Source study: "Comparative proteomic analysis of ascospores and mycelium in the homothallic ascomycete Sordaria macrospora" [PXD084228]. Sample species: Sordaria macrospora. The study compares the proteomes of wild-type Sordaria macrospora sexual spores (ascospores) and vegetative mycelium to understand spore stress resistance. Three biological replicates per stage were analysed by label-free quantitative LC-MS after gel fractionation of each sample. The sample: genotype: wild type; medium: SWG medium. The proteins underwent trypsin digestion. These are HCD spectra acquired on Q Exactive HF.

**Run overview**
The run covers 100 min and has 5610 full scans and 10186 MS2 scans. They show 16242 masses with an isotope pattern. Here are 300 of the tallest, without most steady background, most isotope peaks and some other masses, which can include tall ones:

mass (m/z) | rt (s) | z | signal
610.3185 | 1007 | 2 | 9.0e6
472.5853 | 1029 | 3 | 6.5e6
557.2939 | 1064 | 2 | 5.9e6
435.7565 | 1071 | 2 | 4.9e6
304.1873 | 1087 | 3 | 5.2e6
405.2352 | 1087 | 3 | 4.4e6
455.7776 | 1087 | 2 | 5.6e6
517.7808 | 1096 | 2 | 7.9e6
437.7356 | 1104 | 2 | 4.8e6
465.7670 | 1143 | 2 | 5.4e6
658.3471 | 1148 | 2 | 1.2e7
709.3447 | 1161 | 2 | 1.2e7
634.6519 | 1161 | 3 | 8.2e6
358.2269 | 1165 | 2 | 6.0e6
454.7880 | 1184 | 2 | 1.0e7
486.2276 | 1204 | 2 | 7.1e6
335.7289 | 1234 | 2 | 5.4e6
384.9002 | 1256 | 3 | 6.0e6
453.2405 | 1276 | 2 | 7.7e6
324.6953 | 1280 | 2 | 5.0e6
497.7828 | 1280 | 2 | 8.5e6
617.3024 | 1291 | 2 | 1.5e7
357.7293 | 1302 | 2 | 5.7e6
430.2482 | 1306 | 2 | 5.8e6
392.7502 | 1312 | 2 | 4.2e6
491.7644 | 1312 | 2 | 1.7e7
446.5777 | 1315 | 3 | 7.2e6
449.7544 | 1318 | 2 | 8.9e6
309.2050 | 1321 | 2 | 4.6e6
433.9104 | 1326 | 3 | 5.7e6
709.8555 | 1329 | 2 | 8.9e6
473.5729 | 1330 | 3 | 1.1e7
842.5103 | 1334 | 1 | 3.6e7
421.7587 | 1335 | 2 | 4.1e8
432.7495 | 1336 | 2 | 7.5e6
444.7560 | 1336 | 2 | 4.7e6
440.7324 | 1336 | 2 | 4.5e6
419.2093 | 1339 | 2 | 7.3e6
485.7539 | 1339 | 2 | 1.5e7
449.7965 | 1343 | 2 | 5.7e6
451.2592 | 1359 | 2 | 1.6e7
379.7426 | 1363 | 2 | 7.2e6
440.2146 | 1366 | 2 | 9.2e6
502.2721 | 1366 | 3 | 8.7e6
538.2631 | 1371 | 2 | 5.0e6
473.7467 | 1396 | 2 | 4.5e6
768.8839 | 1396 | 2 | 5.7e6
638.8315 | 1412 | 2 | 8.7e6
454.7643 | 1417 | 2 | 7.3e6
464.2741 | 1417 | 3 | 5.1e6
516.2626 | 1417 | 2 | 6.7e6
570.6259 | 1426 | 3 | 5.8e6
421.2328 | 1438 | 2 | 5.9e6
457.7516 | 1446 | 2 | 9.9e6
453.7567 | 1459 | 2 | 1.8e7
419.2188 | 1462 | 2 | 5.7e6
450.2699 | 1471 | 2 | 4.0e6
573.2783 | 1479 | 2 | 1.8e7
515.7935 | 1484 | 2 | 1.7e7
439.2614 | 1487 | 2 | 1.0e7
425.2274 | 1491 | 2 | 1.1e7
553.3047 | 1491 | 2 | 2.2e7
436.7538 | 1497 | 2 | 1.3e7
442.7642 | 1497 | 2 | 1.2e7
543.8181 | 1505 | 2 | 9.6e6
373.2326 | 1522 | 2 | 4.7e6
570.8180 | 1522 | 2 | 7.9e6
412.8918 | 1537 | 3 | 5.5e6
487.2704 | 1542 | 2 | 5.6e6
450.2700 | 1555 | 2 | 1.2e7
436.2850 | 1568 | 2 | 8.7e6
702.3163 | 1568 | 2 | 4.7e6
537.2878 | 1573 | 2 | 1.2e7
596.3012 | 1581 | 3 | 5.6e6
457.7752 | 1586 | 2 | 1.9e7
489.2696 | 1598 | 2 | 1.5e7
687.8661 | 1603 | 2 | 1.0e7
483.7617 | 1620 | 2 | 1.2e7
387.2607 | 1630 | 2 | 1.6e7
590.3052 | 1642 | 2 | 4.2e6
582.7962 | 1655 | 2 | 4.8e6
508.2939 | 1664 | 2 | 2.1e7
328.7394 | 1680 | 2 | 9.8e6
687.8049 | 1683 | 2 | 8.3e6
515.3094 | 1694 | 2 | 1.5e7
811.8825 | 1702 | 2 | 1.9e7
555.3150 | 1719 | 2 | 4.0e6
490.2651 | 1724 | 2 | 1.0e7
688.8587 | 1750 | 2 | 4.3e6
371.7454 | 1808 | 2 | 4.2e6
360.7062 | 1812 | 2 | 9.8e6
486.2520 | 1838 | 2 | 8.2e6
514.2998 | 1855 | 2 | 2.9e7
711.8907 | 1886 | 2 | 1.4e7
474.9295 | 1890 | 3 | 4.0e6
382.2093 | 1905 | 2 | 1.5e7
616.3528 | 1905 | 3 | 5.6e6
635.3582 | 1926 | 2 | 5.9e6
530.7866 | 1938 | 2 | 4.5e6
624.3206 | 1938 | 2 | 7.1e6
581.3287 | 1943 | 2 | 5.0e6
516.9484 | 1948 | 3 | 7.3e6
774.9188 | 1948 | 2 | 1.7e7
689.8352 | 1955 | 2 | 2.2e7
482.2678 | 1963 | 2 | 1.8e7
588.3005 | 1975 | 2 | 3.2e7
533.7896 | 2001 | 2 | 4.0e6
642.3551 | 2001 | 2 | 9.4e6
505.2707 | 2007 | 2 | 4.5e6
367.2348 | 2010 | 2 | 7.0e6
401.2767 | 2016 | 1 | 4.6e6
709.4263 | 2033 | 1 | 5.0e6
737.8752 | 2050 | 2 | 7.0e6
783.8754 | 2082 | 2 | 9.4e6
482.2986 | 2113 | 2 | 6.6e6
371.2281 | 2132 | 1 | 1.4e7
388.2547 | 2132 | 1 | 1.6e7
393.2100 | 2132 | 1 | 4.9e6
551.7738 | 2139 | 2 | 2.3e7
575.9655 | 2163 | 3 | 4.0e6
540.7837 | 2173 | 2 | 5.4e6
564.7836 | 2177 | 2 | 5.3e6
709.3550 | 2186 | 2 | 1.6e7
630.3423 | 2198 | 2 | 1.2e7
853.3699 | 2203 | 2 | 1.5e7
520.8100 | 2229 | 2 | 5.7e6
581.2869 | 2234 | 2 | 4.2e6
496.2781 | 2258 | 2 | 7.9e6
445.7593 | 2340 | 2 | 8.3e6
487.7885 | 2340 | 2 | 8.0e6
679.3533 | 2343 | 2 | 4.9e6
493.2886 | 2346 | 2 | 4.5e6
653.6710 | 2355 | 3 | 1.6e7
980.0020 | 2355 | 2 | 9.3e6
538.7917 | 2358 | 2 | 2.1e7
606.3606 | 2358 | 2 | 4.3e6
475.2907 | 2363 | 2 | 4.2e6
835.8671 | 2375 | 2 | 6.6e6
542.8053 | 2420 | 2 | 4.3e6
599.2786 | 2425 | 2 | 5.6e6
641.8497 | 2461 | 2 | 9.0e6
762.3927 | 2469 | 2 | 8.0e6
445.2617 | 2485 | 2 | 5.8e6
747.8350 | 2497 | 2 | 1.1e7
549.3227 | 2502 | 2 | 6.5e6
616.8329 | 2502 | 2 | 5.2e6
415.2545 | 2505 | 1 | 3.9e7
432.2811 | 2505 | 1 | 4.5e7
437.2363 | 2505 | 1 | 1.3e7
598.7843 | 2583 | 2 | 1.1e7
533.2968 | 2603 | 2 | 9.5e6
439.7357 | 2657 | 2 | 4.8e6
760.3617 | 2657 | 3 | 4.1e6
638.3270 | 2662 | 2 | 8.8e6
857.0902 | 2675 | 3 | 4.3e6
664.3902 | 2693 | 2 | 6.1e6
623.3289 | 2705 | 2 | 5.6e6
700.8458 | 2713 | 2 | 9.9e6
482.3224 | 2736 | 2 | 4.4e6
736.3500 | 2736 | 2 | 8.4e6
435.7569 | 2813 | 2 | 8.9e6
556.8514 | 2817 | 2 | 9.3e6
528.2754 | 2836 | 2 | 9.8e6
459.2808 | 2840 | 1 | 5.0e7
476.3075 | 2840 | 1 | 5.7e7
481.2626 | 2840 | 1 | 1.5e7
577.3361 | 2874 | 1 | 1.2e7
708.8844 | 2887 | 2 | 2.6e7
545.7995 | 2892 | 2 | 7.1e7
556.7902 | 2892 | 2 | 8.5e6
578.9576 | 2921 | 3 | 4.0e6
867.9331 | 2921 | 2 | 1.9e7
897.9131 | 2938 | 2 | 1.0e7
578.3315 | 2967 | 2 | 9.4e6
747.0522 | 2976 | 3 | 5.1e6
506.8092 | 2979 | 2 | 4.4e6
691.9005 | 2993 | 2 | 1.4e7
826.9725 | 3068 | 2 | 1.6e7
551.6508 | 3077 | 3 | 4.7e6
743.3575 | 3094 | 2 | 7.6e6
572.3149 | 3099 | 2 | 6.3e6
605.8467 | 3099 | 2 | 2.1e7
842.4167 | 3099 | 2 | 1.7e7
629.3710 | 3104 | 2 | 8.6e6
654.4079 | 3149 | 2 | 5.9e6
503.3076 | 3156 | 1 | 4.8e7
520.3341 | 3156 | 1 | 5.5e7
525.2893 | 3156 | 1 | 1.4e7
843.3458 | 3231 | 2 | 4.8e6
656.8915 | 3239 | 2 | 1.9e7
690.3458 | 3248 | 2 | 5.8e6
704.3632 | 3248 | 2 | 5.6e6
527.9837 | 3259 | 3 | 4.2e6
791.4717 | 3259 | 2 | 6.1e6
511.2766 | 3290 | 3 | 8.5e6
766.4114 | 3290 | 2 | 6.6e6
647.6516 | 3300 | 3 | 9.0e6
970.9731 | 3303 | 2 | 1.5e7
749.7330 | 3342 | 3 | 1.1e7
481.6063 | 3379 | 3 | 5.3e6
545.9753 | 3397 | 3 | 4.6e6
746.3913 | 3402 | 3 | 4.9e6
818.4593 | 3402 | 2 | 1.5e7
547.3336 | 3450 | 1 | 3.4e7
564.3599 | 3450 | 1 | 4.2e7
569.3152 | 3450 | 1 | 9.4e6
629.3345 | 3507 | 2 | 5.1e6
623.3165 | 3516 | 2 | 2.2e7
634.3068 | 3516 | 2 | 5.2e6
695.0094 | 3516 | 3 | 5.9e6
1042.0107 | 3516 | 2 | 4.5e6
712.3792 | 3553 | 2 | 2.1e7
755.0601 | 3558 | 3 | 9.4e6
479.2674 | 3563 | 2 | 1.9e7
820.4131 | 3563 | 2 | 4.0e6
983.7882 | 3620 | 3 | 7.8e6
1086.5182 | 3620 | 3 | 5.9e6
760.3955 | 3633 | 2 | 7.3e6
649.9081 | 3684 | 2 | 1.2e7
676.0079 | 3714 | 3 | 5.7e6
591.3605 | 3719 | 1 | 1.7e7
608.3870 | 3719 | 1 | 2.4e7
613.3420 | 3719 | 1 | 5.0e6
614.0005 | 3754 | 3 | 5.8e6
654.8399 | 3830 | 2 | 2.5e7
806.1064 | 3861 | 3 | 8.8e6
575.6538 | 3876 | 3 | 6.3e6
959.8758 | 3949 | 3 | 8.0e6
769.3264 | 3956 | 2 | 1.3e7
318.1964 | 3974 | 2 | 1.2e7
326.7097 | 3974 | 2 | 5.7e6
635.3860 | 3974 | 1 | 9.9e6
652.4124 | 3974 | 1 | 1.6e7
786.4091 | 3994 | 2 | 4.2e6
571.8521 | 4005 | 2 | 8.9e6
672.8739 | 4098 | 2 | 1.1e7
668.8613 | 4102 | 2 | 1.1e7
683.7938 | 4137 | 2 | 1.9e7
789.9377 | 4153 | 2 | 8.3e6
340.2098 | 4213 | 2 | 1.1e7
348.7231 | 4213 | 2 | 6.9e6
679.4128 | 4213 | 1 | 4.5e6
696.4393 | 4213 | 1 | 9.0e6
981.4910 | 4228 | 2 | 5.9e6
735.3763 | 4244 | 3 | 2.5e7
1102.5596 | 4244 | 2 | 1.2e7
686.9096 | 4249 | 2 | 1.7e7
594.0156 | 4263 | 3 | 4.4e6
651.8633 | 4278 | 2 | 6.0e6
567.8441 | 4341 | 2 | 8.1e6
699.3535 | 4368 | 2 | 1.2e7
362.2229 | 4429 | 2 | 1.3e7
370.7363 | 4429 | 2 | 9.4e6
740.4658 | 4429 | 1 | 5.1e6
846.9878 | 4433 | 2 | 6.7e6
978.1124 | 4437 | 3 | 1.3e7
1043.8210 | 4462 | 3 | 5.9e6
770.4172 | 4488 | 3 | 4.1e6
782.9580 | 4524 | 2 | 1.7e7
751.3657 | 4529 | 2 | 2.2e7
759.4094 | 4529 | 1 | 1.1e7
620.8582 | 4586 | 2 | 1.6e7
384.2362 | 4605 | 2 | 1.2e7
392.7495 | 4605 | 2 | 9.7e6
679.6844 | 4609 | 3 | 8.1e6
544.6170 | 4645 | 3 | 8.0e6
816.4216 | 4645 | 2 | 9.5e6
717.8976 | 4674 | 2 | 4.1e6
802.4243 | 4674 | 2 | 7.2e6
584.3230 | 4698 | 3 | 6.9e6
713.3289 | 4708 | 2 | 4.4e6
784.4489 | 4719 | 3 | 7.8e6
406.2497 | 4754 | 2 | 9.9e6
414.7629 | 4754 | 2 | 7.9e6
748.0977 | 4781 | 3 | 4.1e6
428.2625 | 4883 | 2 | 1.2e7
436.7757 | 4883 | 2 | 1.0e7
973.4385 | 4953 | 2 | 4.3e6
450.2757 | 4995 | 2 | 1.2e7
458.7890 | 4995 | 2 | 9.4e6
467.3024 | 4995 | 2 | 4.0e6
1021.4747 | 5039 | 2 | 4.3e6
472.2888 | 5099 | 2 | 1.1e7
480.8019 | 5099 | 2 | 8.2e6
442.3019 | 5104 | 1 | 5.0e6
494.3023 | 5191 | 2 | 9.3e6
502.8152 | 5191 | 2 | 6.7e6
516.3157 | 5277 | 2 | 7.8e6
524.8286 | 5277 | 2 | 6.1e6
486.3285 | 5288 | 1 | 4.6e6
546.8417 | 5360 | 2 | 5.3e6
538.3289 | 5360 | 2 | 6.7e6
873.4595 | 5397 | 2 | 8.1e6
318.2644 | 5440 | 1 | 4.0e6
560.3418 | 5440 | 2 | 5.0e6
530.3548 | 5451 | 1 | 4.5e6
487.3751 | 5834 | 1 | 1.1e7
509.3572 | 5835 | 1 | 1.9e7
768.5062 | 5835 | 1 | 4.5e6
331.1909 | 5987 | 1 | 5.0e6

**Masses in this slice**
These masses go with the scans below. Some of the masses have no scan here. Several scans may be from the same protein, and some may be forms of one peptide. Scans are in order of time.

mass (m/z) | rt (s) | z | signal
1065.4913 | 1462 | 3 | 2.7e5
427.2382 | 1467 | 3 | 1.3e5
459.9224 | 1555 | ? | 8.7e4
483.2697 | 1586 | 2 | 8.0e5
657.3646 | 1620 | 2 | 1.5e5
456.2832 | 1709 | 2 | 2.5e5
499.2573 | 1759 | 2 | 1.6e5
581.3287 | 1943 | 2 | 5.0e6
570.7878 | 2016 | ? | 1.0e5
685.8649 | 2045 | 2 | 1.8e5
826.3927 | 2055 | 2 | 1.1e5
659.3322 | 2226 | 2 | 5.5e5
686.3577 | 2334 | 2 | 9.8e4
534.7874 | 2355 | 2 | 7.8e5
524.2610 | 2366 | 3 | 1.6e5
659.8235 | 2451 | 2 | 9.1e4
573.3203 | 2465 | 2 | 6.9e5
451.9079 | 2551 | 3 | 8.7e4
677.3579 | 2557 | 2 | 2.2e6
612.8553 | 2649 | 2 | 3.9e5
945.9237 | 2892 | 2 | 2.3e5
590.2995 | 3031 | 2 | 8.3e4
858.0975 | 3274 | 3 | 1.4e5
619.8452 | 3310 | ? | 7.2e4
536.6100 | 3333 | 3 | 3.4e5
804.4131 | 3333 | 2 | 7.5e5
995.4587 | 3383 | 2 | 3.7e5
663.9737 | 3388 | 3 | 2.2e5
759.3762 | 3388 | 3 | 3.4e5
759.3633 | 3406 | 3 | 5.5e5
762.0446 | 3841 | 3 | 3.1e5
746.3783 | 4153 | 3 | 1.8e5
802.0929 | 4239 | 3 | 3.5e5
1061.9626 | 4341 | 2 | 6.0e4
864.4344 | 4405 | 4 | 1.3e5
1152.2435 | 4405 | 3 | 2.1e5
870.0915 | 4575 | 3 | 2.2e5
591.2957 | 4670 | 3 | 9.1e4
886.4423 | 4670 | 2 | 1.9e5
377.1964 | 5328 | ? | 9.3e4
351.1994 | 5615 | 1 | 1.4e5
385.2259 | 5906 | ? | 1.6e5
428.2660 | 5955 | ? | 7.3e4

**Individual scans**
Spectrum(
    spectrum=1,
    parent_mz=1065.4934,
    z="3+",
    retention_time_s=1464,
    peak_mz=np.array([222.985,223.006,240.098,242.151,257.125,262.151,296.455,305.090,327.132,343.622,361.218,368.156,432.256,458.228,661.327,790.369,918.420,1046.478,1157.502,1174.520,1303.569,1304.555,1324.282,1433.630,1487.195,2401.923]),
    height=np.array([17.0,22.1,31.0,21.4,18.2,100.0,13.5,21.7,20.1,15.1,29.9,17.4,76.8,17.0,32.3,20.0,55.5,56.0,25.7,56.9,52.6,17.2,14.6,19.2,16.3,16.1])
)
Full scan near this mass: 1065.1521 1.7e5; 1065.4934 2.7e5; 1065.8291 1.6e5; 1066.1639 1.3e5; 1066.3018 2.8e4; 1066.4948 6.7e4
Assignments: y2 262.151, y3 361.218, y4 432.256, y6 661.327, y7 790.369, y8 918.420, y9 1046.478, y11 1303.569, y20^2 1174.520, b2 242.151, b4 458.228, y10-NH3 1157.502, QQ internal 257.125
Match: LQDTLTSSSQSTEQQQQEQQQENDAVSR isolated at M+1 - high
Source protein: Uncharacterized protein (SMACR_05457, A0A8S8ZPK0)

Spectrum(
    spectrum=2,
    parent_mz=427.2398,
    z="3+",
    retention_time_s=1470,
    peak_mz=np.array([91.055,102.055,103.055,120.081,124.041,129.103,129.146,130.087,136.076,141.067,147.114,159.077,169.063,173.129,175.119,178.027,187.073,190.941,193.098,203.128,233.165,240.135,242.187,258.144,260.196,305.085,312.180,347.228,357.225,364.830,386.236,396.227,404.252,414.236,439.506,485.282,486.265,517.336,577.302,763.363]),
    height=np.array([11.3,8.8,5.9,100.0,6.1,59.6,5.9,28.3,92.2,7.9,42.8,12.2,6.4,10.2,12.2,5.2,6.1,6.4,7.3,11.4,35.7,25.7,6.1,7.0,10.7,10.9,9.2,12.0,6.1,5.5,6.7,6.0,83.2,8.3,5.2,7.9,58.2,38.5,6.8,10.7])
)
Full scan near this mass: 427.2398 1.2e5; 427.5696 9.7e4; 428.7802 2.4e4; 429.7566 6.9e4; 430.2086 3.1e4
Assignments: y1 147.114, y2 260.196, y3 347.228, y4 404.252, y5 517.336, b2 187.073, b4 414.236, b7 763.363, y1-H2O 129.103, y1-NH3 130.087, y2-H2O 242.187, y4-H2O 386.236, b2-H2O 169.063, b4-H2O 396.227, a2 159.077, EK-H2O internal 240.135, EK internal 258.144, E immonium 102.055, Y immonium 136.076
Match: GEKVEGYLGSLK - high
Source protein: Uncharacterized protein (SMACR_00524, A0A8S9A2V8)

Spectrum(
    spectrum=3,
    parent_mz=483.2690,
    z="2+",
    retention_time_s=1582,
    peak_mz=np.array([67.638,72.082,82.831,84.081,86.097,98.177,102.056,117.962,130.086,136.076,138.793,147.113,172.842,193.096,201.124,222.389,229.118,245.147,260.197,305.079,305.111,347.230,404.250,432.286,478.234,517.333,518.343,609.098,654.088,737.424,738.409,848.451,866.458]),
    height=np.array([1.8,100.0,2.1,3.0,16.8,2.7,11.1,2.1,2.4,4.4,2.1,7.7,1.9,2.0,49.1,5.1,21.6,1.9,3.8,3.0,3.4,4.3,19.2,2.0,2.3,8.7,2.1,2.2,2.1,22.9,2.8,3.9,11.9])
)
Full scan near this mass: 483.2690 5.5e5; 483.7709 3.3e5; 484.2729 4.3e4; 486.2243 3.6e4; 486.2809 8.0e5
Relative to scan 2, this peptide measures about 314.17 Da lighter. Shared peaks include that scan's y1, y2, y3, y4 and y5.
Assignments: y1 147.113, y2 260.197, y3 347.230, y4 404.250, y5 517.333, y7 737.424, y8 866.458, b2 229.118, y1-NH3 130.086, y8-H2O 848.451, a2 201.124, V immonium 72.082, K-NH3 immonium 84.081, L/I immonium 86.097, E immonium 102.056, Y immonium 136.076
Match: VEGYLGSLK - very high
Source protein: Uncharacterized protein (SMACR_00524, A0A8S9A2V8)

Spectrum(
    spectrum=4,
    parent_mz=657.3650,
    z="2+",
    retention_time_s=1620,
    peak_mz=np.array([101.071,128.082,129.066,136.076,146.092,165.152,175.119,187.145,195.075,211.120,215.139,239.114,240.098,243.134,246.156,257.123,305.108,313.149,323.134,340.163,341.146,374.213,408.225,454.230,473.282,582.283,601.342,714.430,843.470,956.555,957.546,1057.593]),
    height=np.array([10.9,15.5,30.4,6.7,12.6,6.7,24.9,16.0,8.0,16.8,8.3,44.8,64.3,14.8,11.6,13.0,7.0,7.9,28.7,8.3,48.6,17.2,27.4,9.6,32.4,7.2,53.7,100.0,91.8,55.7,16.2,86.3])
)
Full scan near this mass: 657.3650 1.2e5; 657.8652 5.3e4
Assignments: y1 175.119, y2 246.156, y3 374.213, y4 473.282, y5 601.342, y6 714.430, y7 843.470, y8 956.555, y9 1057.593, b2 257.123, b2-H2O 239.114, b2-NH3 240.098, b3-H2O 340.163, b3-NH3 341.146, b4-NH3 454.230, b5-H2O 582.283, a1 101.071, TL-CO internal 187.145, TL internal 215.139, LE internal 243.134
Match: QQTLELQVQAR - very high
Source protein: Uncharacterized protein (SMACR_05457, A0A8S8ZPK0)

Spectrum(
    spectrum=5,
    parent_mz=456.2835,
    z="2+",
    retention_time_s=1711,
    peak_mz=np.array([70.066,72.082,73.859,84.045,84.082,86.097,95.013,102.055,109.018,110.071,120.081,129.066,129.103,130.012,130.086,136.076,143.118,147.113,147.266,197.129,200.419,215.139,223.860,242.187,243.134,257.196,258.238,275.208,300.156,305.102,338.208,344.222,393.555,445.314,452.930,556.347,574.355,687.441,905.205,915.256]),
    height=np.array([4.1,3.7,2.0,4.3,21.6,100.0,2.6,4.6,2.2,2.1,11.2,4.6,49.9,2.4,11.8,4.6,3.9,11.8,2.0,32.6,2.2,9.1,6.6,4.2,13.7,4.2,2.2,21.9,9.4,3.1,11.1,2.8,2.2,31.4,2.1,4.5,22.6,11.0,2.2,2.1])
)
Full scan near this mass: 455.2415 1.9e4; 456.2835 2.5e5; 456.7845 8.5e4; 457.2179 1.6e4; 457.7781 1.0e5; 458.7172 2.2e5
Assignments: y1 147.113, y2 275.208, y4 445.314, y5 574.355, y6 687.441, y6^2 344.222, b3 338.208, y1-H2O 129.103, y1-NH3 130.086, y2-H2O 257.196, y5-H2O 556.347, a1 84.045, a2 197.129, LE-CO internal 215.139, IK internal 242.187, LE internal 243.134, LEG internal 300.156, K-NH3 immonium 84.082, L/I immonium 86.097, E immonium 102.055
Match: [-17.0265]-QILEGIKK - very high
Source protein: Peptidyl-prolyl cis-trans isomerase (SMACR_08818, A0A8S8ZGL9)

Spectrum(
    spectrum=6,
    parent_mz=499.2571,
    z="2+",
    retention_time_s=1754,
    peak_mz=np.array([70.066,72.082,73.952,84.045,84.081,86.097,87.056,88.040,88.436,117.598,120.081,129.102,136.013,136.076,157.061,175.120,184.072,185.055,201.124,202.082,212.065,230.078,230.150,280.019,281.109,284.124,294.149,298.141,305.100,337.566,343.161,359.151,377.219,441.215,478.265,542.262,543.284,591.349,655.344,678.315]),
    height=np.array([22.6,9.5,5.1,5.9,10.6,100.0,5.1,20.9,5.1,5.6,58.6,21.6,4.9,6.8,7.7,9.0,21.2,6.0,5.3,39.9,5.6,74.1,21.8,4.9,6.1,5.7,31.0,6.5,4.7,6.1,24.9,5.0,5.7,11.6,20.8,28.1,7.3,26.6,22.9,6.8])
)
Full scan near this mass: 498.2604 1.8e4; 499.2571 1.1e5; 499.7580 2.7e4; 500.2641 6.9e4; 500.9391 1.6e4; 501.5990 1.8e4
Assignments: y2 294.149, y3 441.215, y4 542.262, y5 655.344, b2 230.078, b3 343.161, y1-H2O 129.102, y2-CH4SO 230.150, y3-CH4SO 377.219, y4-CH4SO 478.265, y5-CH4SO 591.349, b2-H2O 212.065, a1 87.056, a2 202.082, K-NH3 immonium 84.081, L/I immonium 86.097, D immonium 88.040, F immonium 120.081
Match: NDIITFM[+15.9949]K - very high
Source protein: Cytochrome c (SMACR_02491, A0A8S8ZN55)

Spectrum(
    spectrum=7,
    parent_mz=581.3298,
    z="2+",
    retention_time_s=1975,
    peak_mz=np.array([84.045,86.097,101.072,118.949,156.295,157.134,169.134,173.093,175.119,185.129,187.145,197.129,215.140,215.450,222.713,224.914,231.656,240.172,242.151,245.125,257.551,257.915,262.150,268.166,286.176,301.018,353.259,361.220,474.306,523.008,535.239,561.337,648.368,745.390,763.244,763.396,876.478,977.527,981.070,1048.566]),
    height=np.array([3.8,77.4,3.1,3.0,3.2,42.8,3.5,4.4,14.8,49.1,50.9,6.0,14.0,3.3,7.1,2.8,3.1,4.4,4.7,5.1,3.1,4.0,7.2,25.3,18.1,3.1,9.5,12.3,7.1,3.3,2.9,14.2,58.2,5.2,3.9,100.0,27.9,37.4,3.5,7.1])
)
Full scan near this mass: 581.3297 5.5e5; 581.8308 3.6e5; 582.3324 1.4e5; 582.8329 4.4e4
Assignments: y1 175.119, y2 262.150, y3 361.220, y4 474.306, y5 561.337, y6 648.368, y7 763.396, y8 876.478, y9 977.527, y10 1048.566, b2 185.129, b3 286.176, y2-NH3 245.125, y7-H2O 745.390, b3-H2O 268.166, a2 157.134, AT internal 173.093, TL-CO internal 187.145, TL-H2O internal 197.129, TL internal 215.140, L/I immonium 86.097
Match: LATLDSSIVSR - very high
Source protein: Cyanate hydratase (cyn1, A0A8S9A359)

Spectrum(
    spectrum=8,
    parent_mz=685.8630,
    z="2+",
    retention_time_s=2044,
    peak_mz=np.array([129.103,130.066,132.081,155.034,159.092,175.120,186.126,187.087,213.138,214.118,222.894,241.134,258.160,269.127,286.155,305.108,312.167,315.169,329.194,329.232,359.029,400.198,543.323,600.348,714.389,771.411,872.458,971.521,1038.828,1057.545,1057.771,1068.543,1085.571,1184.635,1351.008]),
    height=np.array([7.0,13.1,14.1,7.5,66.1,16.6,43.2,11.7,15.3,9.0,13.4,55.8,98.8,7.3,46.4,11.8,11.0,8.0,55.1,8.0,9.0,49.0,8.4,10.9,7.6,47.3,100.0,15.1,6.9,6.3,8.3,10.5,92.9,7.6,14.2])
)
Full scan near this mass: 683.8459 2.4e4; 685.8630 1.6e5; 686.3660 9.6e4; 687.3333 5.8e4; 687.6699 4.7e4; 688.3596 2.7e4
Assignments: y1 175.120, y3 329.194, y5 543.323, y6 600.348, y7 714.389, y8 771.411, y9 872.458, y10 971.521, y11 1085.571, y12 1184.635, b2 286.155, b3 400.198, y3-NH3 312.167, y11-NH3 1068.543, a2 258.160, VN-CO internal 186.126, VN internal 214.118, NVT internal 315.169, W immonium 159.092
Match: WVNVTGNGTLPGR - very high
Source protein: Uncharacterized protein (SMACR_00524, A0A8S9A2V8)

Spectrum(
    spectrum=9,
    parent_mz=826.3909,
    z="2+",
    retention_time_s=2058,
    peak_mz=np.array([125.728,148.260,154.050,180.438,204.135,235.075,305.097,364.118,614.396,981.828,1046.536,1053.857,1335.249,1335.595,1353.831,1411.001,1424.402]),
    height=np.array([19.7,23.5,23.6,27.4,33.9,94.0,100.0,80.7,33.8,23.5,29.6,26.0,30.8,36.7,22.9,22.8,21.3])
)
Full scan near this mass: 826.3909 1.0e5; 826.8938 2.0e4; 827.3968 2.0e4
Assignments: y2 204.135, y6 614.396, y10 1046.536, b2 235.075, b3 364.118
Match: SM[+15.9949]ELESESEPISLGK - high
Source protein: Peptidyl-prolyl cis-trans isomerase (SMACR_08818, A0A8S8ZGL9)

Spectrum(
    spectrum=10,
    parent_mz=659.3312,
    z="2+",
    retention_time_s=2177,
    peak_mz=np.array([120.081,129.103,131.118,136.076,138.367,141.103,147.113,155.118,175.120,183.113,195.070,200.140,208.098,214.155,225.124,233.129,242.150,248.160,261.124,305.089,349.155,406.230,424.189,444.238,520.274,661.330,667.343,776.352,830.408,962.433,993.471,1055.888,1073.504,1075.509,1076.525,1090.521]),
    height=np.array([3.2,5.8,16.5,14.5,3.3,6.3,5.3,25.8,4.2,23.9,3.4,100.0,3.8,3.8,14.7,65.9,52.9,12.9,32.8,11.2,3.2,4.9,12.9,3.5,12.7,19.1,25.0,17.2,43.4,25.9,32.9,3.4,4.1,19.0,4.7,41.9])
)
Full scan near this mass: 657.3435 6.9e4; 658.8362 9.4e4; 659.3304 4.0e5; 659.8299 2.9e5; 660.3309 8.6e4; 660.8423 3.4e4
Assignments: y1 147.113, y2 248.160, y4 406.230, y5 520.274, y6 667.343, y7 830.408, y8 993.471, y9 1090.521, y1-H2O 129.103, y9-NH3 1073.504, a2 200.140, PY-CO internal 233.129, PY internal 261.124, PYY internal 424.189, F immonium 120.081, Y immonium 136.076
Match: NLPYYFNSATK - very high
Source protein: Peptidyl-prolyl cis-trans isomerase (SMACR_08818, A0A8S8ZGL9)

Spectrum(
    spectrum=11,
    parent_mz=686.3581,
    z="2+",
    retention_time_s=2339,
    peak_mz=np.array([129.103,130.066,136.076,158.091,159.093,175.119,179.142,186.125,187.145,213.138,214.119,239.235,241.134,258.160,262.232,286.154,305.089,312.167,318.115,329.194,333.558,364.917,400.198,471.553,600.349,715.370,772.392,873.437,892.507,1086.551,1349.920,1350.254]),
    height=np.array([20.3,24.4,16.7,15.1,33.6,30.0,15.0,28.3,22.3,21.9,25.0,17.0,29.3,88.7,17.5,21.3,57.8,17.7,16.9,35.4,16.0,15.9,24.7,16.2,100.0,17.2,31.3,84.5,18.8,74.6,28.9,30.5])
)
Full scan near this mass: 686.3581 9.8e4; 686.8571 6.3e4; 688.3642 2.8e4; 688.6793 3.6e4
Against scan 8, this peptide measures about 0.99 Da heavier. Shared peaks include that scan's b2, b3, y1, y3 and y6. Moved by the same mass: that scan's y7 to 715.370, y8 to 772.392, y9 to 873.437, y11 to 1086.551.
Assignments: y1 175.119, y3 329.194, y6 600.349, y7 715.370, y8 772.392, y9 873.437, y11 1086.551, b2 286.154, b3 400.198, y1-NH3 158.091, y3-NH3 312.167, a2 258.160, VN-CO internal 186.125, VN internal 214.119, W immonium 159.093
Match: WVNVTGN[+0.9840]GTLPGR - very high
Source protein: Uncharacterized protein (SMACR_00524, A0A8S9A2V8)

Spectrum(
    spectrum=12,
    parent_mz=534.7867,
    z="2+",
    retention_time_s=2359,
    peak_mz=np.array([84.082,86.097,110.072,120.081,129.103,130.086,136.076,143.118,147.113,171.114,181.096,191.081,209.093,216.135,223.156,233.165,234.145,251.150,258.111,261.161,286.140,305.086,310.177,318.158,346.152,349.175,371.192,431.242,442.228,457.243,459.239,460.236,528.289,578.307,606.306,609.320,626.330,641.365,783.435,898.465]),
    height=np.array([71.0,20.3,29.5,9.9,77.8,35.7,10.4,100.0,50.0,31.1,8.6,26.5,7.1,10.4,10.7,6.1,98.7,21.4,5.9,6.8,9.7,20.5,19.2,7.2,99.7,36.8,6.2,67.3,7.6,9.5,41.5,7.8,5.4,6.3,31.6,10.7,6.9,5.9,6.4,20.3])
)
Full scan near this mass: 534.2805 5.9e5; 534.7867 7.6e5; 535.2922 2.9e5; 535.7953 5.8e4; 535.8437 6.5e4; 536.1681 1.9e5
Assignments: y1 147.113, y2 310.177, y3 457.243, y4 528.289, y5 641.365, y7 783.435, y8 898.465, b2 171.114, b3 286.140, y1-H2O 129.103, y1-NH3 130.086, a2 143.118, DAA internal 258.111, DAAL internal 371.192, K-NH3 immonium 84.082, L/I immonium 86.097, F immonium 120.081, Y immonium 136.076
Match: AVDAALAFYK - high
Source protein: Mitochondrial import receptor subunit TOM20 (SMACR_04758, A0A8S9A7P4)

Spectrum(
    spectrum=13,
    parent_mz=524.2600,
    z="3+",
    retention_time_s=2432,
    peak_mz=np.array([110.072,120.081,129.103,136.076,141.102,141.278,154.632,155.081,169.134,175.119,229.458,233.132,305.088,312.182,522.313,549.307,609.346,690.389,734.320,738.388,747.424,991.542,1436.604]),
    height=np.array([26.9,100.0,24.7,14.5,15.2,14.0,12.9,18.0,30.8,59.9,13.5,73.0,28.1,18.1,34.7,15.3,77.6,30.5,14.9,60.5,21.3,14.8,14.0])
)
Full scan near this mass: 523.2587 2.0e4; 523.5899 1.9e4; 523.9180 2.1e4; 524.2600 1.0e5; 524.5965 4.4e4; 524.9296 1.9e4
Assignments: y1 175.119, y2 312.182, y4 522.313, y5 609.346, y6 738.388, y9 991.542, b7 734.320, a2 233.132, GP internal 155.081, H immonium 110.072, F immonium 120.081
Match: M[+15.9949]IDFGPGVESPLHR - very high
Source protein: Uncharacterized protein (SMACR_00524, A0A8S9A2V8)

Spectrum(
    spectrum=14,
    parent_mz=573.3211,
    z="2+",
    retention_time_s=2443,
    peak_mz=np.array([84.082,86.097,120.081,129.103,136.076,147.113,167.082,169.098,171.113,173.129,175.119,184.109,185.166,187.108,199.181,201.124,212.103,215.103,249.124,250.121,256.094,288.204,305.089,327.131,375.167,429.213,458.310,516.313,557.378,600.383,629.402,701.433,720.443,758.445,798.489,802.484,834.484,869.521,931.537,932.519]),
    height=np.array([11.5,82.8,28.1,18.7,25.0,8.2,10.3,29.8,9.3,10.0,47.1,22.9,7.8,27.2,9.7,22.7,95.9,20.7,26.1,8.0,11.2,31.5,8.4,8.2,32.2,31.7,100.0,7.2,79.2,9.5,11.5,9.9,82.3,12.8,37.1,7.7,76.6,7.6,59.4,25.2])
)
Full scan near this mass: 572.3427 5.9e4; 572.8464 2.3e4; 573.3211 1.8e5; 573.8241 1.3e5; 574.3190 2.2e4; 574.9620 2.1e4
Assignments: y1 175.119, y2 288.204, y4 458.310, y5 557.378, y6 720.443, y7 834.484, y8 931.537, b2 215.103, a2 187.108, GI internal 171.113, PN-CO internal 184.109, PN internal 212.103, DPN internal 327.131, PNY internal 375.167, L/I immonium 86.097, Y immonium 136.076
Match: VDPNYVGILR - very high
Source protein: UBC core domain-containing protein (SMACR_03355, A0A8S8ZEU0)

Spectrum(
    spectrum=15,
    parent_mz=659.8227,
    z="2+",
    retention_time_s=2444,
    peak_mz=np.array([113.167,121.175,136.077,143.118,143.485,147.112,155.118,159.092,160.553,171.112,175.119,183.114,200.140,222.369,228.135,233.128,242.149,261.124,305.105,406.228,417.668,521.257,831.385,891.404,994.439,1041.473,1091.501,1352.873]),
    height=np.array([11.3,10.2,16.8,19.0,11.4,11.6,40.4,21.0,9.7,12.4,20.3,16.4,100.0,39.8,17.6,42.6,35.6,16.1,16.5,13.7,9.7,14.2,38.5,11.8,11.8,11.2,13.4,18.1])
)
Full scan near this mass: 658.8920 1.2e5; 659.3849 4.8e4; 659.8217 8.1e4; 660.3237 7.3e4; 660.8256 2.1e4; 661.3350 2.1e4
Against scan 10, the neutral mass is about 0.98 Da heavier. Recurring here: scan 10's y1 and y4. Shifted by that mass: scan 10's y5 to 521.257, y7 to 831.385, y8 to 994.439, y9 to 1091.501.
Assignments: y1 147.112, y4 406.228, y5 521.257, y7 831.385, y8 994.439, y9 1091.501, b2 228.135, a2 200.140, Y immonium 136.077
Match: NLPYYFN[+0.9840]SATK - very high
Source protein: Peptidyl-prolyl cis-trans isomerase (SMACR_08818, A0A8S8ZGL9)

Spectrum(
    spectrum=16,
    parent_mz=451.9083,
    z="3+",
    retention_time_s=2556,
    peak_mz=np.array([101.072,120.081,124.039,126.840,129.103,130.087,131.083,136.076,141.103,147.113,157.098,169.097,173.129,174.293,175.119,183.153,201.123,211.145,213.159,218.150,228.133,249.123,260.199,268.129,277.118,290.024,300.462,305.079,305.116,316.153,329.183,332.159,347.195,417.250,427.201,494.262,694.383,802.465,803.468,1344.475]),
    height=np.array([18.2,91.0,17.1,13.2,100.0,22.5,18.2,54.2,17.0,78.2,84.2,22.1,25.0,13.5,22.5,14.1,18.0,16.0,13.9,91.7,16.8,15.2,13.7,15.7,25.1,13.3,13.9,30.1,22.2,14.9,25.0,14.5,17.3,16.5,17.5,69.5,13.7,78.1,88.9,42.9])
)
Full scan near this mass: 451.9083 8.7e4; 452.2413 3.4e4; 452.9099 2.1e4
Assignments: y1 147.113, y2 218.150, y3 347.195, y4 494.262, y6 694.383, b2 211.145, y1-H2O 129.103, y1-NH3 130.087, y2-NH3 201.123, y3-H2O 329.183, a2 183.153, PAY internal 332.159, Q immonium 101.072, F immonium 120.081, Y immonium 136.076
Match: LPAYSQSLFEAK - very high
Source protein: Cyanate hydratase (cyn1, A0A8S9A359)

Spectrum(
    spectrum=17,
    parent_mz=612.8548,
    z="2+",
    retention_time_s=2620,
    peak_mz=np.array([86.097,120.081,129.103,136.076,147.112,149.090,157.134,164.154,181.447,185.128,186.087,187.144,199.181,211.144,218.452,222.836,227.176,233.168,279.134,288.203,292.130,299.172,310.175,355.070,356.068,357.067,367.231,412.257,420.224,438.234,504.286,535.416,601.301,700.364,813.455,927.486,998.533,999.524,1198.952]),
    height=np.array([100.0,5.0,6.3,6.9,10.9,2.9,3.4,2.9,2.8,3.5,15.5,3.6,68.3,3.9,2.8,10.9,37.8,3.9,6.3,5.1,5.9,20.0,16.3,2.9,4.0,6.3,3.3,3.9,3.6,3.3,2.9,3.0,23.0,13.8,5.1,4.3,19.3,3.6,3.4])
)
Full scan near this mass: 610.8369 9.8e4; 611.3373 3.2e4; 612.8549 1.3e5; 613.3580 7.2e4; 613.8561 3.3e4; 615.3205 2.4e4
Assignments: y1 147.112, y2 310.175, y3 438.234, y4 601.301, y5 700.364, y6 813.455, y7 927.486, y8 998.533, b2 227.176, b4 412.257, y1-H2O 129.103, y3-H2O 420.224, a2 199.181, LA-CO internal 157.134, LA internal 185.128, AN internal 186.087, YQ internal 292.130, LAN internal 299.172, L/I immonium 86.097, Y immonium 136.076
Match: ILANLVYQYK - very high
Source protein: Proteasome subunit beta (SMACR_02780, A0A8S8ZVE2)

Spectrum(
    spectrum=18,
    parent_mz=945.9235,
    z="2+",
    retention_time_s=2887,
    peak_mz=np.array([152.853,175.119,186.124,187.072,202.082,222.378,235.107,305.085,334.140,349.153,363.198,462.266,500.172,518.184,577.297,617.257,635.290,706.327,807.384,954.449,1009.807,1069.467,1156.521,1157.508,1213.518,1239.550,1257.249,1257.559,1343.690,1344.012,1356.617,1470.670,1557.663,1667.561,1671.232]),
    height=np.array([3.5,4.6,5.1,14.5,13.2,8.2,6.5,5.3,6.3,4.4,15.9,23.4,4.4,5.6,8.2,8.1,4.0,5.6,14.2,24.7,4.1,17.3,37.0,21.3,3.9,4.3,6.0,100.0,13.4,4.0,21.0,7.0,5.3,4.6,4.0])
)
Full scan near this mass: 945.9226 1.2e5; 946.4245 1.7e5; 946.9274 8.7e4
Assignments: y1 175.119, y3 363.198, y4 462.266, y5 577.297, y6 706.327, y7 807.384, y8 954.449, y9 1069.467, y10 1156.521, y11 1257.559, y12 1356.617, y13 1470.670, b2 187.072, b3 334.140, y11-H2O 1239.550, b5-NH3 518.184, b6-NH3 617.257, SN internal 202.082, FS internal 235.107, FSN internal 349.153
Match: GEFSNVTSDFTEDVSTR - very high
Source protein: Proteasome subunit beta (SMACR_02780, A0A8S8ZVE2)

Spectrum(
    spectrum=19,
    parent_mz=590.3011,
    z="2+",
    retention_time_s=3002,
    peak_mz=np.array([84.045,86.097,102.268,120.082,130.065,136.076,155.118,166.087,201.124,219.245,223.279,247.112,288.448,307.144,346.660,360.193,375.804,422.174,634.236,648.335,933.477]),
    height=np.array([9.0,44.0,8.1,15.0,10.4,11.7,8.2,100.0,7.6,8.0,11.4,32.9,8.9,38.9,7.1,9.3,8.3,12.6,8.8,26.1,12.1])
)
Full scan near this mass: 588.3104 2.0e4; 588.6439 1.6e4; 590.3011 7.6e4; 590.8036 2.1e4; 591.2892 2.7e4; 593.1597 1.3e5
Assignments: y2 307.144, y3 422.174, y5 648.335, y7 933.477, b2 247.112, L/I immonium 86.097
Match: VM[+15.9949]WVLLDC[+57.0215]K - very high
Source protein: Uncharacterized protein (SMACR_00524, A0A8S9A2V8)

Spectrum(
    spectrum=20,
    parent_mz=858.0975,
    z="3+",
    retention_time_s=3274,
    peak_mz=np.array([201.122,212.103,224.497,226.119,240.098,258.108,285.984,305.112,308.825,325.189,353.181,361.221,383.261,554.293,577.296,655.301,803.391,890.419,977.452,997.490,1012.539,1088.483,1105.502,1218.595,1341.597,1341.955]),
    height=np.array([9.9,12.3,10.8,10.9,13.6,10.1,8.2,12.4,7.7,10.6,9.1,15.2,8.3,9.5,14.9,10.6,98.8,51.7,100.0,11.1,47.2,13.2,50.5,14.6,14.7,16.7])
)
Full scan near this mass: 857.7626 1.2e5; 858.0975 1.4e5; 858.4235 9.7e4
Assignments: y3 361.221, y5 577.296, y7 803.391, y8 890.419, y9 977.452, y10 1105.502, y11 1218.595, b7 554.293, b11 997.490, y10-NH3 1088.483, b3-H2O 212.103, PAG internal 226.119, EQ-H2O internal 240.098, EQ internal 258.108, PAGV internal 325.189
Match: GTAPAGVSQDLVEQLQSSPETDVSR isolated at M+1 - high
Source protein: Uncharacterized protein (SMACR_05457, A0A8S8ZPK0)

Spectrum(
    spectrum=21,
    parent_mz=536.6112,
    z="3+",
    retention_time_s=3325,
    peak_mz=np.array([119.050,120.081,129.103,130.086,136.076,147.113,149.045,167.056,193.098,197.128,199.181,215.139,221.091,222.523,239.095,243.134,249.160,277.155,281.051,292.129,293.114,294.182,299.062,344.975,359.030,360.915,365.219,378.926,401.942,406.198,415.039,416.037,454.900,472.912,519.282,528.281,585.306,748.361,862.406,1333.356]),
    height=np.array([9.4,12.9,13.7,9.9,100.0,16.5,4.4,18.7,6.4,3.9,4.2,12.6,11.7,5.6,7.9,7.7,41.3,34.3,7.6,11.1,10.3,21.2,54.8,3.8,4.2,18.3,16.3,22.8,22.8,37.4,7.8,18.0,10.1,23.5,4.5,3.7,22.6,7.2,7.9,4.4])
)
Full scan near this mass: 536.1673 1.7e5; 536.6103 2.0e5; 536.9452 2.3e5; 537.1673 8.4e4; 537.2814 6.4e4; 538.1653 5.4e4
Assignments: y1 147.113, y2 294.182, y3 365.219, y4 528.281, y5 585.306, y6 748.361, y7 862.406, b2 277.155, b3 406.198, b4 519.282, y1-H2O 129.103, y1-NH3 130.086, a2 249.160, YG-CO internal 193.098, EI-CO internal 215.139, YG internal 221.091, EI internal 243.134, GYA internal 292.129, YE internal 293.114, F immonium 120.081, Y immonium 136.076
Match: LYEIVQNYGYAFK - very high
Source protein: Cyanate hydratase (cyn1, A0A8S9A359)

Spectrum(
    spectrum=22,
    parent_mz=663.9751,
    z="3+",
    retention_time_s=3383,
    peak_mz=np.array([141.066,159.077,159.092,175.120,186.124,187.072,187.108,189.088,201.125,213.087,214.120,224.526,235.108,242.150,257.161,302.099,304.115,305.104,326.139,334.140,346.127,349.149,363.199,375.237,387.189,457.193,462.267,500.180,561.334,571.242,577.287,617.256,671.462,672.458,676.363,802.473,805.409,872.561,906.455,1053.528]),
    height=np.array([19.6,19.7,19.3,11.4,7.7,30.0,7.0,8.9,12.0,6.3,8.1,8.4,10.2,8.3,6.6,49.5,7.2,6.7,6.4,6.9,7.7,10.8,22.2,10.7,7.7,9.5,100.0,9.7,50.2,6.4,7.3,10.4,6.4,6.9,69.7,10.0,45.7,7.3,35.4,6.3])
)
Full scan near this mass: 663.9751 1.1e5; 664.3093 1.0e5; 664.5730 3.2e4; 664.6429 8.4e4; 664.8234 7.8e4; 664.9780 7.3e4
Relative to scan 18, the neutral mass is about 99.07 Da heavier. Recurring here: that scan's b2 and b3. Shifted by that mass: scan 18's y3 to 462.267 (y4 here), y4 to 561.334 (y5 here), y5 to 676.363 (y6 here), y6 to 805.409 (y7 here), y7 to 906.455 (y8 here).
Assignments: y3 375.237, y4 462.267, y5 561.334, y6 676.363, y7 805.409, y8 906.455, y9 1053.528, b2 187.072, b3 334.140, y2-NH3 257.161, b6-NH3 617.256, a2 159.077, NV-CO internal 186.124, VS internal 187.108, TS internal 189.088, VT internal 201.125, NV internal 214.120, FS internal 235.108, TSD internal 304.115, TED internal 346.127, FSN internal 349.149
Match: GEFSNVTSDFTEDVSTRV - very high
Source protein: Proteasome subunit beta (SMACR_02780, A0A8S8ZVE2)

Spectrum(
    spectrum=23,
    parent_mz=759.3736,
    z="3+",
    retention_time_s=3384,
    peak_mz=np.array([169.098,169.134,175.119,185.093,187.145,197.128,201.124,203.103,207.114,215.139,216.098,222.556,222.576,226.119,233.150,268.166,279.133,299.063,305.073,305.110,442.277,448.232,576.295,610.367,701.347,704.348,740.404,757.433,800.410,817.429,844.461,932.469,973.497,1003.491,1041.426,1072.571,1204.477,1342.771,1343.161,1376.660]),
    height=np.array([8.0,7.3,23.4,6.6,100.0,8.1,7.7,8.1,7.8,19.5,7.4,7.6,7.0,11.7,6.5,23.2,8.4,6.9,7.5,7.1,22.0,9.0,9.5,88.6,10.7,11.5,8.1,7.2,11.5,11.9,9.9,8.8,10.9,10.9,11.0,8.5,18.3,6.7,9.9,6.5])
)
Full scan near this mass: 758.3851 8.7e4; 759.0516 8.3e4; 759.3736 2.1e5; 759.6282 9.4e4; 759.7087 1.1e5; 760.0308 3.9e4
Assignments: y1 175.119, y4 442.277, y6 610.367, y7 757.433, y8 844.461, y9 973.497, y10 1072.571, b2 169.098, b10 1041.426, b11 1204.477, y7-NH3 740.404, APG internal 226.119, PGL internal 268.166
Match: APPNDNPN[+0.9840]GYYVESFPAPGLR - low; else APPNDN[+0.9840]PNGYYVESFPAPGLR - very low; else APPN[+0.9840]DNPNGYYVESFPAPGLR - very low; else APPNDNPNGYYVESFPAPGLR isolated at M+1 - very low
Source protein: Uncharacterized protein (SMACR_00524, A0A8S9A2V8)

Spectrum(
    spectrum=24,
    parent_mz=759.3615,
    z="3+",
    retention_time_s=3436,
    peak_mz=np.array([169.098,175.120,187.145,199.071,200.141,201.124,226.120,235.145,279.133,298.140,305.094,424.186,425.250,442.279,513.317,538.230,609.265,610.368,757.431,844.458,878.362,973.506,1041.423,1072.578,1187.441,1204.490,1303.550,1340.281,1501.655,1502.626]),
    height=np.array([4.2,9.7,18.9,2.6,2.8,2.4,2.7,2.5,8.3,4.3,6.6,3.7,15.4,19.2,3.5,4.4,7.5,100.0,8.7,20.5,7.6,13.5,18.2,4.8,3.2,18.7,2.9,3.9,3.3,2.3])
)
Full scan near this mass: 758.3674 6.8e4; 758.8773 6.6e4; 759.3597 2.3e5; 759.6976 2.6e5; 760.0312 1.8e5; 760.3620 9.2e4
Assignments: y1 175.120, y4 442.279, y5 513.317, y6 610.368, y7 757.431, y8 844.458, y9 973.506, y10 1072.578, b2 169.098, b6 609.265, b9 878.362, b10 1041.423, b11 1204.490, b12 1303.550, y4-NH3 425.250, b11-NH3 1187.441, b14-NH3 1502.626, APG internal 226.120, PPND internal 424.186
Match: APPNDNPN[+0.9840]GYYVESFPAPGLR - high
Source protein: Uncharacterized protein (SMACR_00524, A0A8S9A2V8)

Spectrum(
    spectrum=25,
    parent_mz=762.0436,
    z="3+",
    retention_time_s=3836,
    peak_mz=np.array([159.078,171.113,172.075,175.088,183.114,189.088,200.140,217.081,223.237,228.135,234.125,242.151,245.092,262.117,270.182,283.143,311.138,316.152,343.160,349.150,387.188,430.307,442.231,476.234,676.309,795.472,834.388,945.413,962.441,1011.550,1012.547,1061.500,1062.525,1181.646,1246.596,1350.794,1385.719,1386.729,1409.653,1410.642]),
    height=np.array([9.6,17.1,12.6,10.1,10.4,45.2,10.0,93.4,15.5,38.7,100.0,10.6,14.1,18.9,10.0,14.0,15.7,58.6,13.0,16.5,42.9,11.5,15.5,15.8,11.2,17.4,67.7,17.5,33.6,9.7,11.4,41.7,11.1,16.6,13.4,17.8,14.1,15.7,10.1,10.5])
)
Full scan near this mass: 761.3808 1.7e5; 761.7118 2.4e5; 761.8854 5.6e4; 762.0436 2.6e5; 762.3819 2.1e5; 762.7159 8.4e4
Assignments: y4 476.234, y6 676.309, y8 834.388, y9 962.441, y10 1061.500, y12 1246.596, y13 1409.653, b2 217.081, b3 316.152, b4 387.188, y9-NH3 945.413, a2 189.088, AS internal 159.078, VA internal 171.113, QV-CO internal 200.140, QV internal 228.135, AVA internal 242.151, VAV internal 270.182, FY-CO internal 283.143, FY internal 311.138, YGQ internal 349.150
Match: SEVAVAGLFYGQVQASAEDVDK isolated at M+1 - high
Source protein: Cyanate hydratase (cyn1, A0A8S9A359)

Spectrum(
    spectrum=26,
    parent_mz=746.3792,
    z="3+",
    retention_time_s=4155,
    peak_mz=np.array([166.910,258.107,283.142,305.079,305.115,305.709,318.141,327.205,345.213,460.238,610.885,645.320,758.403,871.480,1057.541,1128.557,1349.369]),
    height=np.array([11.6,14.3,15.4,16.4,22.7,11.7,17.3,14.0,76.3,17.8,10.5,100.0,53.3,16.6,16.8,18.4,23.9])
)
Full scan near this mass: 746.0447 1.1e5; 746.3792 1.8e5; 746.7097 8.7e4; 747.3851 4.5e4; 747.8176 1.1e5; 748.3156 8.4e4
Assignments: y3 345.213, y4 460.238, y6 645.320, y7 758.403, y8 871.480, y10 1057.541, y3-H2O 327.205, EQ internal 258.107
Match: EAYFLEQVQAGEILGQDPTK isolated at M+1 - high
Source protein: Mitochondrial import receptor subunit TOM20 (SMACR_04758, A0A8S9A7P4)

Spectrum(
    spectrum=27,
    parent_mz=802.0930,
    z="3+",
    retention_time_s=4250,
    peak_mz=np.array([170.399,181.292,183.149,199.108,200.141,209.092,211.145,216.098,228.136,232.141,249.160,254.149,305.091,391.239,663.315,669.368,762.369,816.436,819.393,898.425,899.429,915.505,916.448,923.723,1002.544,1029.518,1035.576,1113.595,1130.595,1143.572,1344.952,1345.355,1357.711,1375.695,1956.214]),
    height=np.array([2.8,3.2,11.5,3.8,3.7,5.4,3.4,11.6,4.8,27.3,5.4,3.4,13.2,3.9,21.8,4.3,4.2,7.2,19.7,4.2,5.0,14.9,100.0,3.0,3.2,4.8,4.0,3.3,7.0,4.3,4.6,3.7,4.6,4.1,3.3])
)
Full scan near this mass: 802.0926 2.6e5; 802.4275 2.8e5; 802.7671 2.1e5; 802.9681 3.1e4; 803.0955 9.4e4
Assignments: y2 232.141, y6 663.315, y7 762.369, y8 819.393, y9 916.448, y10 1029.518, y11 1143.572, y4-NH3^2 216.098, y9-H2O 898.425, y9-NH3 899.429, b2-H2O 209.092, b6-H2O 669.368, b7-H2O 816.436, b8-H2O 915.505, b9-H2O 1002.544, b10-H2O 1130.595, b12-H2O 1357.711, a2 199.108, PI-CO internal 183.149, PI internal 211.145, PGV internal 254.149
Match: EPPIIHFVSQINLPGVSQTDGR - high
Source protein: UBC core domain-containing protein (SMACR_03355, A0A8S8ZEU0)

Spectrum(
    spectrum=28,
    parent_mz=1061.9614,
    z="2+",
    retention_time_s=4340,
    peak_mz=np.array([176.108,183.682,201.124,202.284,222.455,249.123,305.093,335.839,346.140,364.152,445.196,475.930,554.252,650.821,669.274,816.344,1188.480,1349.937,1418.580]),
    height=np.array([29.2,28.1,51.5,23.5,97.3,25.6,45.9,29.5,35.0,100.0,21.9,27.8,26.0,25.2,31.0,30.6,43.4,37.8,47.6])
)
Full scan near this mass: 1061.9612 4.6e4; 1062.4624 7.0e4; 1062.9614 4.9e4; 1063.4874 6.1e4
Assignments: y4 554.252, y5 669.274, y6 816.344, y9 1188.480, y11 1418.580, b2 249.123, b3 364.152, b3-H2O 346.140, TDID internal 445.196
Match: FTDIDLTEGEWFDYDEK - high
Source protein: DUF866 domain protein (SMACR_06259, A0A8S8ZHK9)

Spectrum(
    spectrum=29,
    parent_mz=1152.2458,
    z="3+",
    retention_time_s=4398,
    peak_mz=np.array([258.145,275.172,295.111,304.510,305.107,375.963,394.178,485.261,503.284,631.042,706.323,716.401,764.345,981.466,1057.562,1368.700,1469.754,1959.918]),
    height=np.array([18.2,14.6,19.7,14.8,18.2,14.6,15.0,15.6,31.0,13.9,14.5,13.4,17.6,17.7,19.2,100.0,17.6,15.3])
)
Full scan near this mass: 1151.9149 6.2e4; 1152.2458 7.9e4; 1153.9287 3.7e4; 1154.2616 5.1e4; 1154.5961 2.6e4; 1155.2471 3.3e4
Assignments: y2 275.172, y4 503.284, y6 716.401, y9 1057.562, y12 1368.700, y13 1469.754, b2 295.111, b3 394.178, b6 764.345, y2-NH3 258.145
Match: FM[+15.9949]VQNQAISNLLYSTQETPVDLNNNVDIQK isolated at M+2 - high
Source protein: Uncharacterized protein (SMACR_00524, A0A8S9A2V8)

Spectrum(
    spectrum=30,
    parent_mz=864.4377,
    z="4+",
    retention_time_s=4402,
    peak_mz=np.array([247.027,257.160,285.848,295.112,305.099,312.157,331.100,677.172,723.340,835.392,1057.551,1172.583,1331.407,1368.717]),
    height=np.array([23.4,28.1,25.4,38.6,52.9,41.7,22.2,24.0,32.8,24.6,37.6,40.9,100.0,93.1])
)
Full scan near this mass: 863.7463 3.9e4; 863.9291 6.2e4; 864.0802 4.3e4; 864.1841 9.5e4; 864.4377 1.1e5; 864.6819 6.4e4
Assignments: y9 1057.551, y10 1172.583, y12 1368.717, b2 295.112, b7 835.392, y2-H2O 257.160, PVD internal 312.157
Match: FM[+15.9949]VQNQAISNLLYSTQETPVDLNNNVDIQK isolated at M+2 - low
Source protein: Uncharacterized protein (SMACR_00524, A0A8S9A2V8), if the peptide is right

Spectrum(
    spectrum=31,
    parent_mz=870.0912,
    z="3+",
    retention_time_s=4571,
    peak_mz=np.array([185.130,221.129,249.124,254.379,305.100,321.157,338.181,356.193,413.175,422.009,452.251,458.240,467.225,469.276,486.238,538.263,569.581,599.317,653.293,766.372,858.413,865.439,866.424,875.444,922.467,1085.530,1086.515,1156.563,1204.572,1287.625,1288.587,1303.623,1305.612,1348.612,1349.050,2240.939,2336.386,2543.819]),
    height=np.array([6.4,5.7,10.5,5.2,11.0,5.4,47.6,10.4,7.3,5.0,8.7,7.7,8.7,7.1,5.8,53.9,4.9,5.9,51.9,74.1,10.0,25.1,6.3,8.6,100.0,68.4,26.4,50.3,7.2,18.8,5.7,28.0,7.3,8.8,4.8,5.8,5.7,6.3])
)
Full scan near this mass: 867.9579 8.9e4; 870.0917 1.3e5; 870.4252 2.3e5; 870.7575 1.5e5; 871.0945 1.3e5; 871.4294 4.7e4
Assignments: y2 338.181, y3 467.225, y4 538.263, y5 653.293, y6 766.372, y7 865.439, y8 922.467, y9 1085.530, y10 1156.563, y11 1303.623, b2 185.130, b4 356.193, b5 469.276, b8 875.444, b12 1204.572, b13 1305.612, y2-NH3 321.157, b5-NH3 452.251, b6-NH3 599.317, b8-NH3 858.413, b13-H2O 1287.625, b13-NH3 1288.587, TF-CO internal 221.129, TF internal 249.124
Match: LAGNLFC[+57.0215]VGSGQTFAYGVLDAEYR - very high
Source protein: Proteasome subunit beta (SMACR_02780, A0A8S8ZVE2)

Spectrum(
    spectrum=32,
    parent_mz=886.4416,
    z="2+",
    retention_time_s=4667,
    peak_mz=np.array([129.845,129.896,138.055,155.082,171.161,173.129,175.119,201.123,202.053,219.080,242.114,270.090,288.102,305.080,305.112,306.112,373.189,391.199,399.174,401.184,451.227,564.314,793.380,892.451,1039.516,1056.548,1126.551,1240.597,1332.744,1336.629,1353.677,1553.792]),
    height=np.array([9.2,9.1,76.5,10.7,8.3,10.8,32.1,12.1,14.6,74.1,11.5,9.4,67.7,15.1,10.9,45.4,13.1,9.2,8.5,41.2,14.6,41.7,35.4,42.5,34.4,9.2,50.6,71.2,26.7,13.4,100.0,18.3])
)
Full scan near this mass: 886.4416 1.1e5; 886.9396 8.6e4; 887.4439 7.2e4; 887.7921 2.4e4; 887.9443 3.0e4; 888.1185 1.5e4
Assignments: y1 175.119, y3 451.227, y4 564.314, y6 793.380, y7 892.451, y8 1039.516, y9 1126.551, y10 1240.597, y11 1353.677, y13 1553.792, b2 219.080, b3 306.112, b2-CH4SO 155.082, b3-CH4SO 242.114, b3-H2O 288.102, b4-H2O 401.184, SI-CO internal 173.129, SI internal 201.123
Match: AM[+15.9949]SILNSFVNDIFER - very high
Source protein: Histone H2B (SMACR_08323, A0A8S8ZNY3)

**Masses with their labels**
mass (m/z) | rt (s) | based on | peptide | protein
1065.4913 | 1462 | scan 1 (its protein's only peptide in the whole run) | LQDTLTSSSQSTEQQQQEQQQENDAVSR isolated at M+1 | Uncharacterized protein (A0A8S8ZPK0) (rests on one peptide)
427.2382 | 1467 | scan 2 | GEKVEGYLGSLK | Uncharacterized protein (A0A8S9A2V8)
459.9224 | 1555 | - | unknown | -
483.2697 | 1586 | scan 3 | VEGYLGSLK | Uncharacterized protein (A0A8S9A2V8)
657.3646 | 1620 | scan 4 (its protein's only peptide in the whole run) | QQTLELQVQAR | Uncharacterized protein (A0A8S8ZPK0) (rests on one peptide)
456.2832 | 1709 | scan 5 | [-17.0265]-QILEGIKK | Peptidyl-prolyl cis-trans isomerase (A0A8S8ZGL9)
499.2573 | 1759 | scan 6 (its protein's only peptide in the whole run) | NDIITFM[+15.9949]K | Cytochrome c (A0A8S8ZN55) (rests on one peptide)
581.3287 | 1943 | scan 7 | LATLDSSIVSR | cyn1
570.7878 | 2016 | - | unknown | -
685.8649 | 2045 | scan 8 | WVNVTGNGTLPGR | Uncharacterized protein (A0A8S9A2V8)
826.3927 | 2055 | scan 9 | SM[+15.9949]ELESESEPISLGK | Peptidyl-prolyl cis-trans isomerase (A0A8S8ZGL9)
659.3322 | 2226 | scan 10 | NLPYYFNSATK | Peptidyl-prolyl cis-trans isomerase (A0A8S8ZGL9)
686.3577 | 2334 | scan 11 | WVNVTGN[+0.9840]GTLPGR | Uncharacterized protein (A0A8S9A2V8)
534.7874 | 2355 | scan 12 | AVDAALAFYK | Mitochondrial import receptor subunit TOM20 (A0A8S9A7P4)
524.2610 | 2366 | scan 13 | M[+15.9949]IDFGPGVESPLHR | Uncharacterized protein (A0A8S9A2V8)
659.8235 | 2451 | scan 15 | NLPYYFN[+0.9840]SATK | Peptidyl-prolyl cis-trans isomerase (A0A8S8ZGL9)
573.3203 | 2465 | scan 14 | VDPNYVGILR | UBC core domain-containing protein (A0A8S8ZEU0)
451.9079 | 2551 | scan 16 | LPAYSQSLFEAK | cyn1
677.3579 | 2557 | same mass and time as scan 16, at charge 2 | LPAYSQSLFEAK | cyn1
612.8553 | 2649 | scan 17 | ILANLVYQYK | Proteasome subunit beta (A0A8S8ZVE2)
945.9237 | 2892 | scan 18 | GEFSNVTSDFTEDVSTR | Proteasome subunit beta (A0A8S8ZVE2)
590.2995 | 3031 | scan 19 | VM[+15.9949]WVLLDC[+57.0215]K | Uncharacterized protein (A0A8S9A2V8)
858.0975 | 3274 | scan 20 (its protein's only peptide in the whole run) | GTAPAGVSQDLVEQLQSSPETDVSR isolated at M+1 | Uncharacterized protein (A0A8S8ZPK0) (rests on one peptide)
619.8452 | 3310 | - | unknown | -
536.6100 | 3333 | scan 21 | LYEIVQNYGYAFK | cyn1
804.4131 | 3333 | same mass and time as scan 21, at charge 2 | LYEIVQNYGYAFK | cyn1
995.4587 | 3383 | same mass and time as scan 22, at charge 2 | GEFSNVTSDFTEDVSTRV | Proteasome subunit beta (A0A8S8ZVE2)
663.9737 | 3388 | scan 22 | GEFSNVTSDFTEDVSTRV | Proteasome subunit beta (A0A8S8ZVE2)
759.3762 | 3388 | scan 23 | APPNDNPN[+0.9840]GYYVESFPAPGLR (uncertain) | Uncharacterized protein (A0A8S9A2V8)
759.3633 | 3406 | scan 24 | APPNDNPN[+0.9840]GYYVESFPAPGLR | Uncharacterized protein (A0A8S9A2V8)
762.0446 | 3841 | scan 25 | SEVAVAGLFYGQVQASAEDVDK isolated at M+1 | cyn1
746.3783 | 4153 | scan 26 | EAYFLEQVQAGEILGQDPTK isolated at M+1 | Mitochondrial import receptor subunit TOM20 (A0A8S9A7P4)
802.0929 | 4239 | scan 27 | EPPIIHFVSQINLPGVSQTDGR | UBC core domain-containing protein (A0A8S8ZEU0)
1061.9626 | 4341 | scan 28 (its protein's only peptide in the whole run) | FTDIDLTEGEWFDYDEK | DUF866 domain protein (A0A8S8ZHK9) (rests on one peptide)
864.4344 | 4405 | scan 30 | FM[+15.9949]VQNQAISNLLYSTQETPVDLNNNVDIQK isolated at M+2 (uncertain) | Uncharacterized protein (A0A8S9A2V8), if the peptide is right
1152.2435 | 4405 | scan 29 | FM[+15.9949]VQNQAISNLLYSTQETPVDLNNNVDIQK isolated at M+2 | Uncharacterized protein (A0A8S9A2V8)
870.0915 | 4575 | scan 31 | LAGNLFC[+57.0215]VGSGQTFAYGVLDAEYR | Proteasome subunit beta (A0A8S8ZVE2)
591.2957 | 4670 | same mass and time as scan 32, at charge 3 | AM[+15.9949]SILNSFVNDIFER | Histone H2B (A0A8S8ZNY3)
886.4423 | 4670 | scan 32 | AM[+15.9949]SILNSFVNDIFER | Histone H2B (A0A8S8ZNY3)
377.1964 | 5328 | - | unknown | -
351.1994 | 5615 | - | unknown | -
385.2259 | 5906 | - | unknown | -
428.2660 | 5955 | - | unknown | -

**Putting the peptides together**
- Scans 1, 4 and 20: 3 peptides of Uncharacterized protein (SMACR_05457, A0A8S8ZPK0). These scans cover residues 18-53 and 69-96 of its 168 residues.
- Scans 2, 3, 8, 11, 13, 19, 23, 24 and 29: 7 peptides of Uncharacterized protein (SMACR_00524, A0A8S9A2V8). These scans cover residues 2-22, 50-79, 88-101, 142-163 and 170-181 of its 187 residues. Scan 30 may belong here too.
- Scans 5, 9, 10 and 15: 3 peptides of Peptidyl-prolyl cis-trans isomerase (SMACR_08818, A0A8S8ZGL9). These scans cover residues 31-41 and 111-133 of its 191 residues.
- Scans 7, 16, 21 and 25: 4 peptides of Cyanate hydratase (cyn1, A0A8S9A359). These scans cover residues 7-29, 46-67 and 105-117 of its 164 residues.
- Scans 12 and 26: 2 peptides of Mitochondrial import receptor subunit TOM20 (SMACR_04758, A0A8S9A7P4). These scans cover residues 87-116 of its 181 residues.
- Scans 14 and 27: 2 peptides of UBC core domain-containing protein (SMACR_03355, A0A8S8ZEU0). These scans cover residues 151-182 of its 234 residues.
- Scans 17, 18, 22 and 31: 4 peptides of Proteasome subunit beta (SMACR_02780, A0A8S8ZVE2). These scans cover residues 151-160, 191-214 and 274-291 of its 291 residues.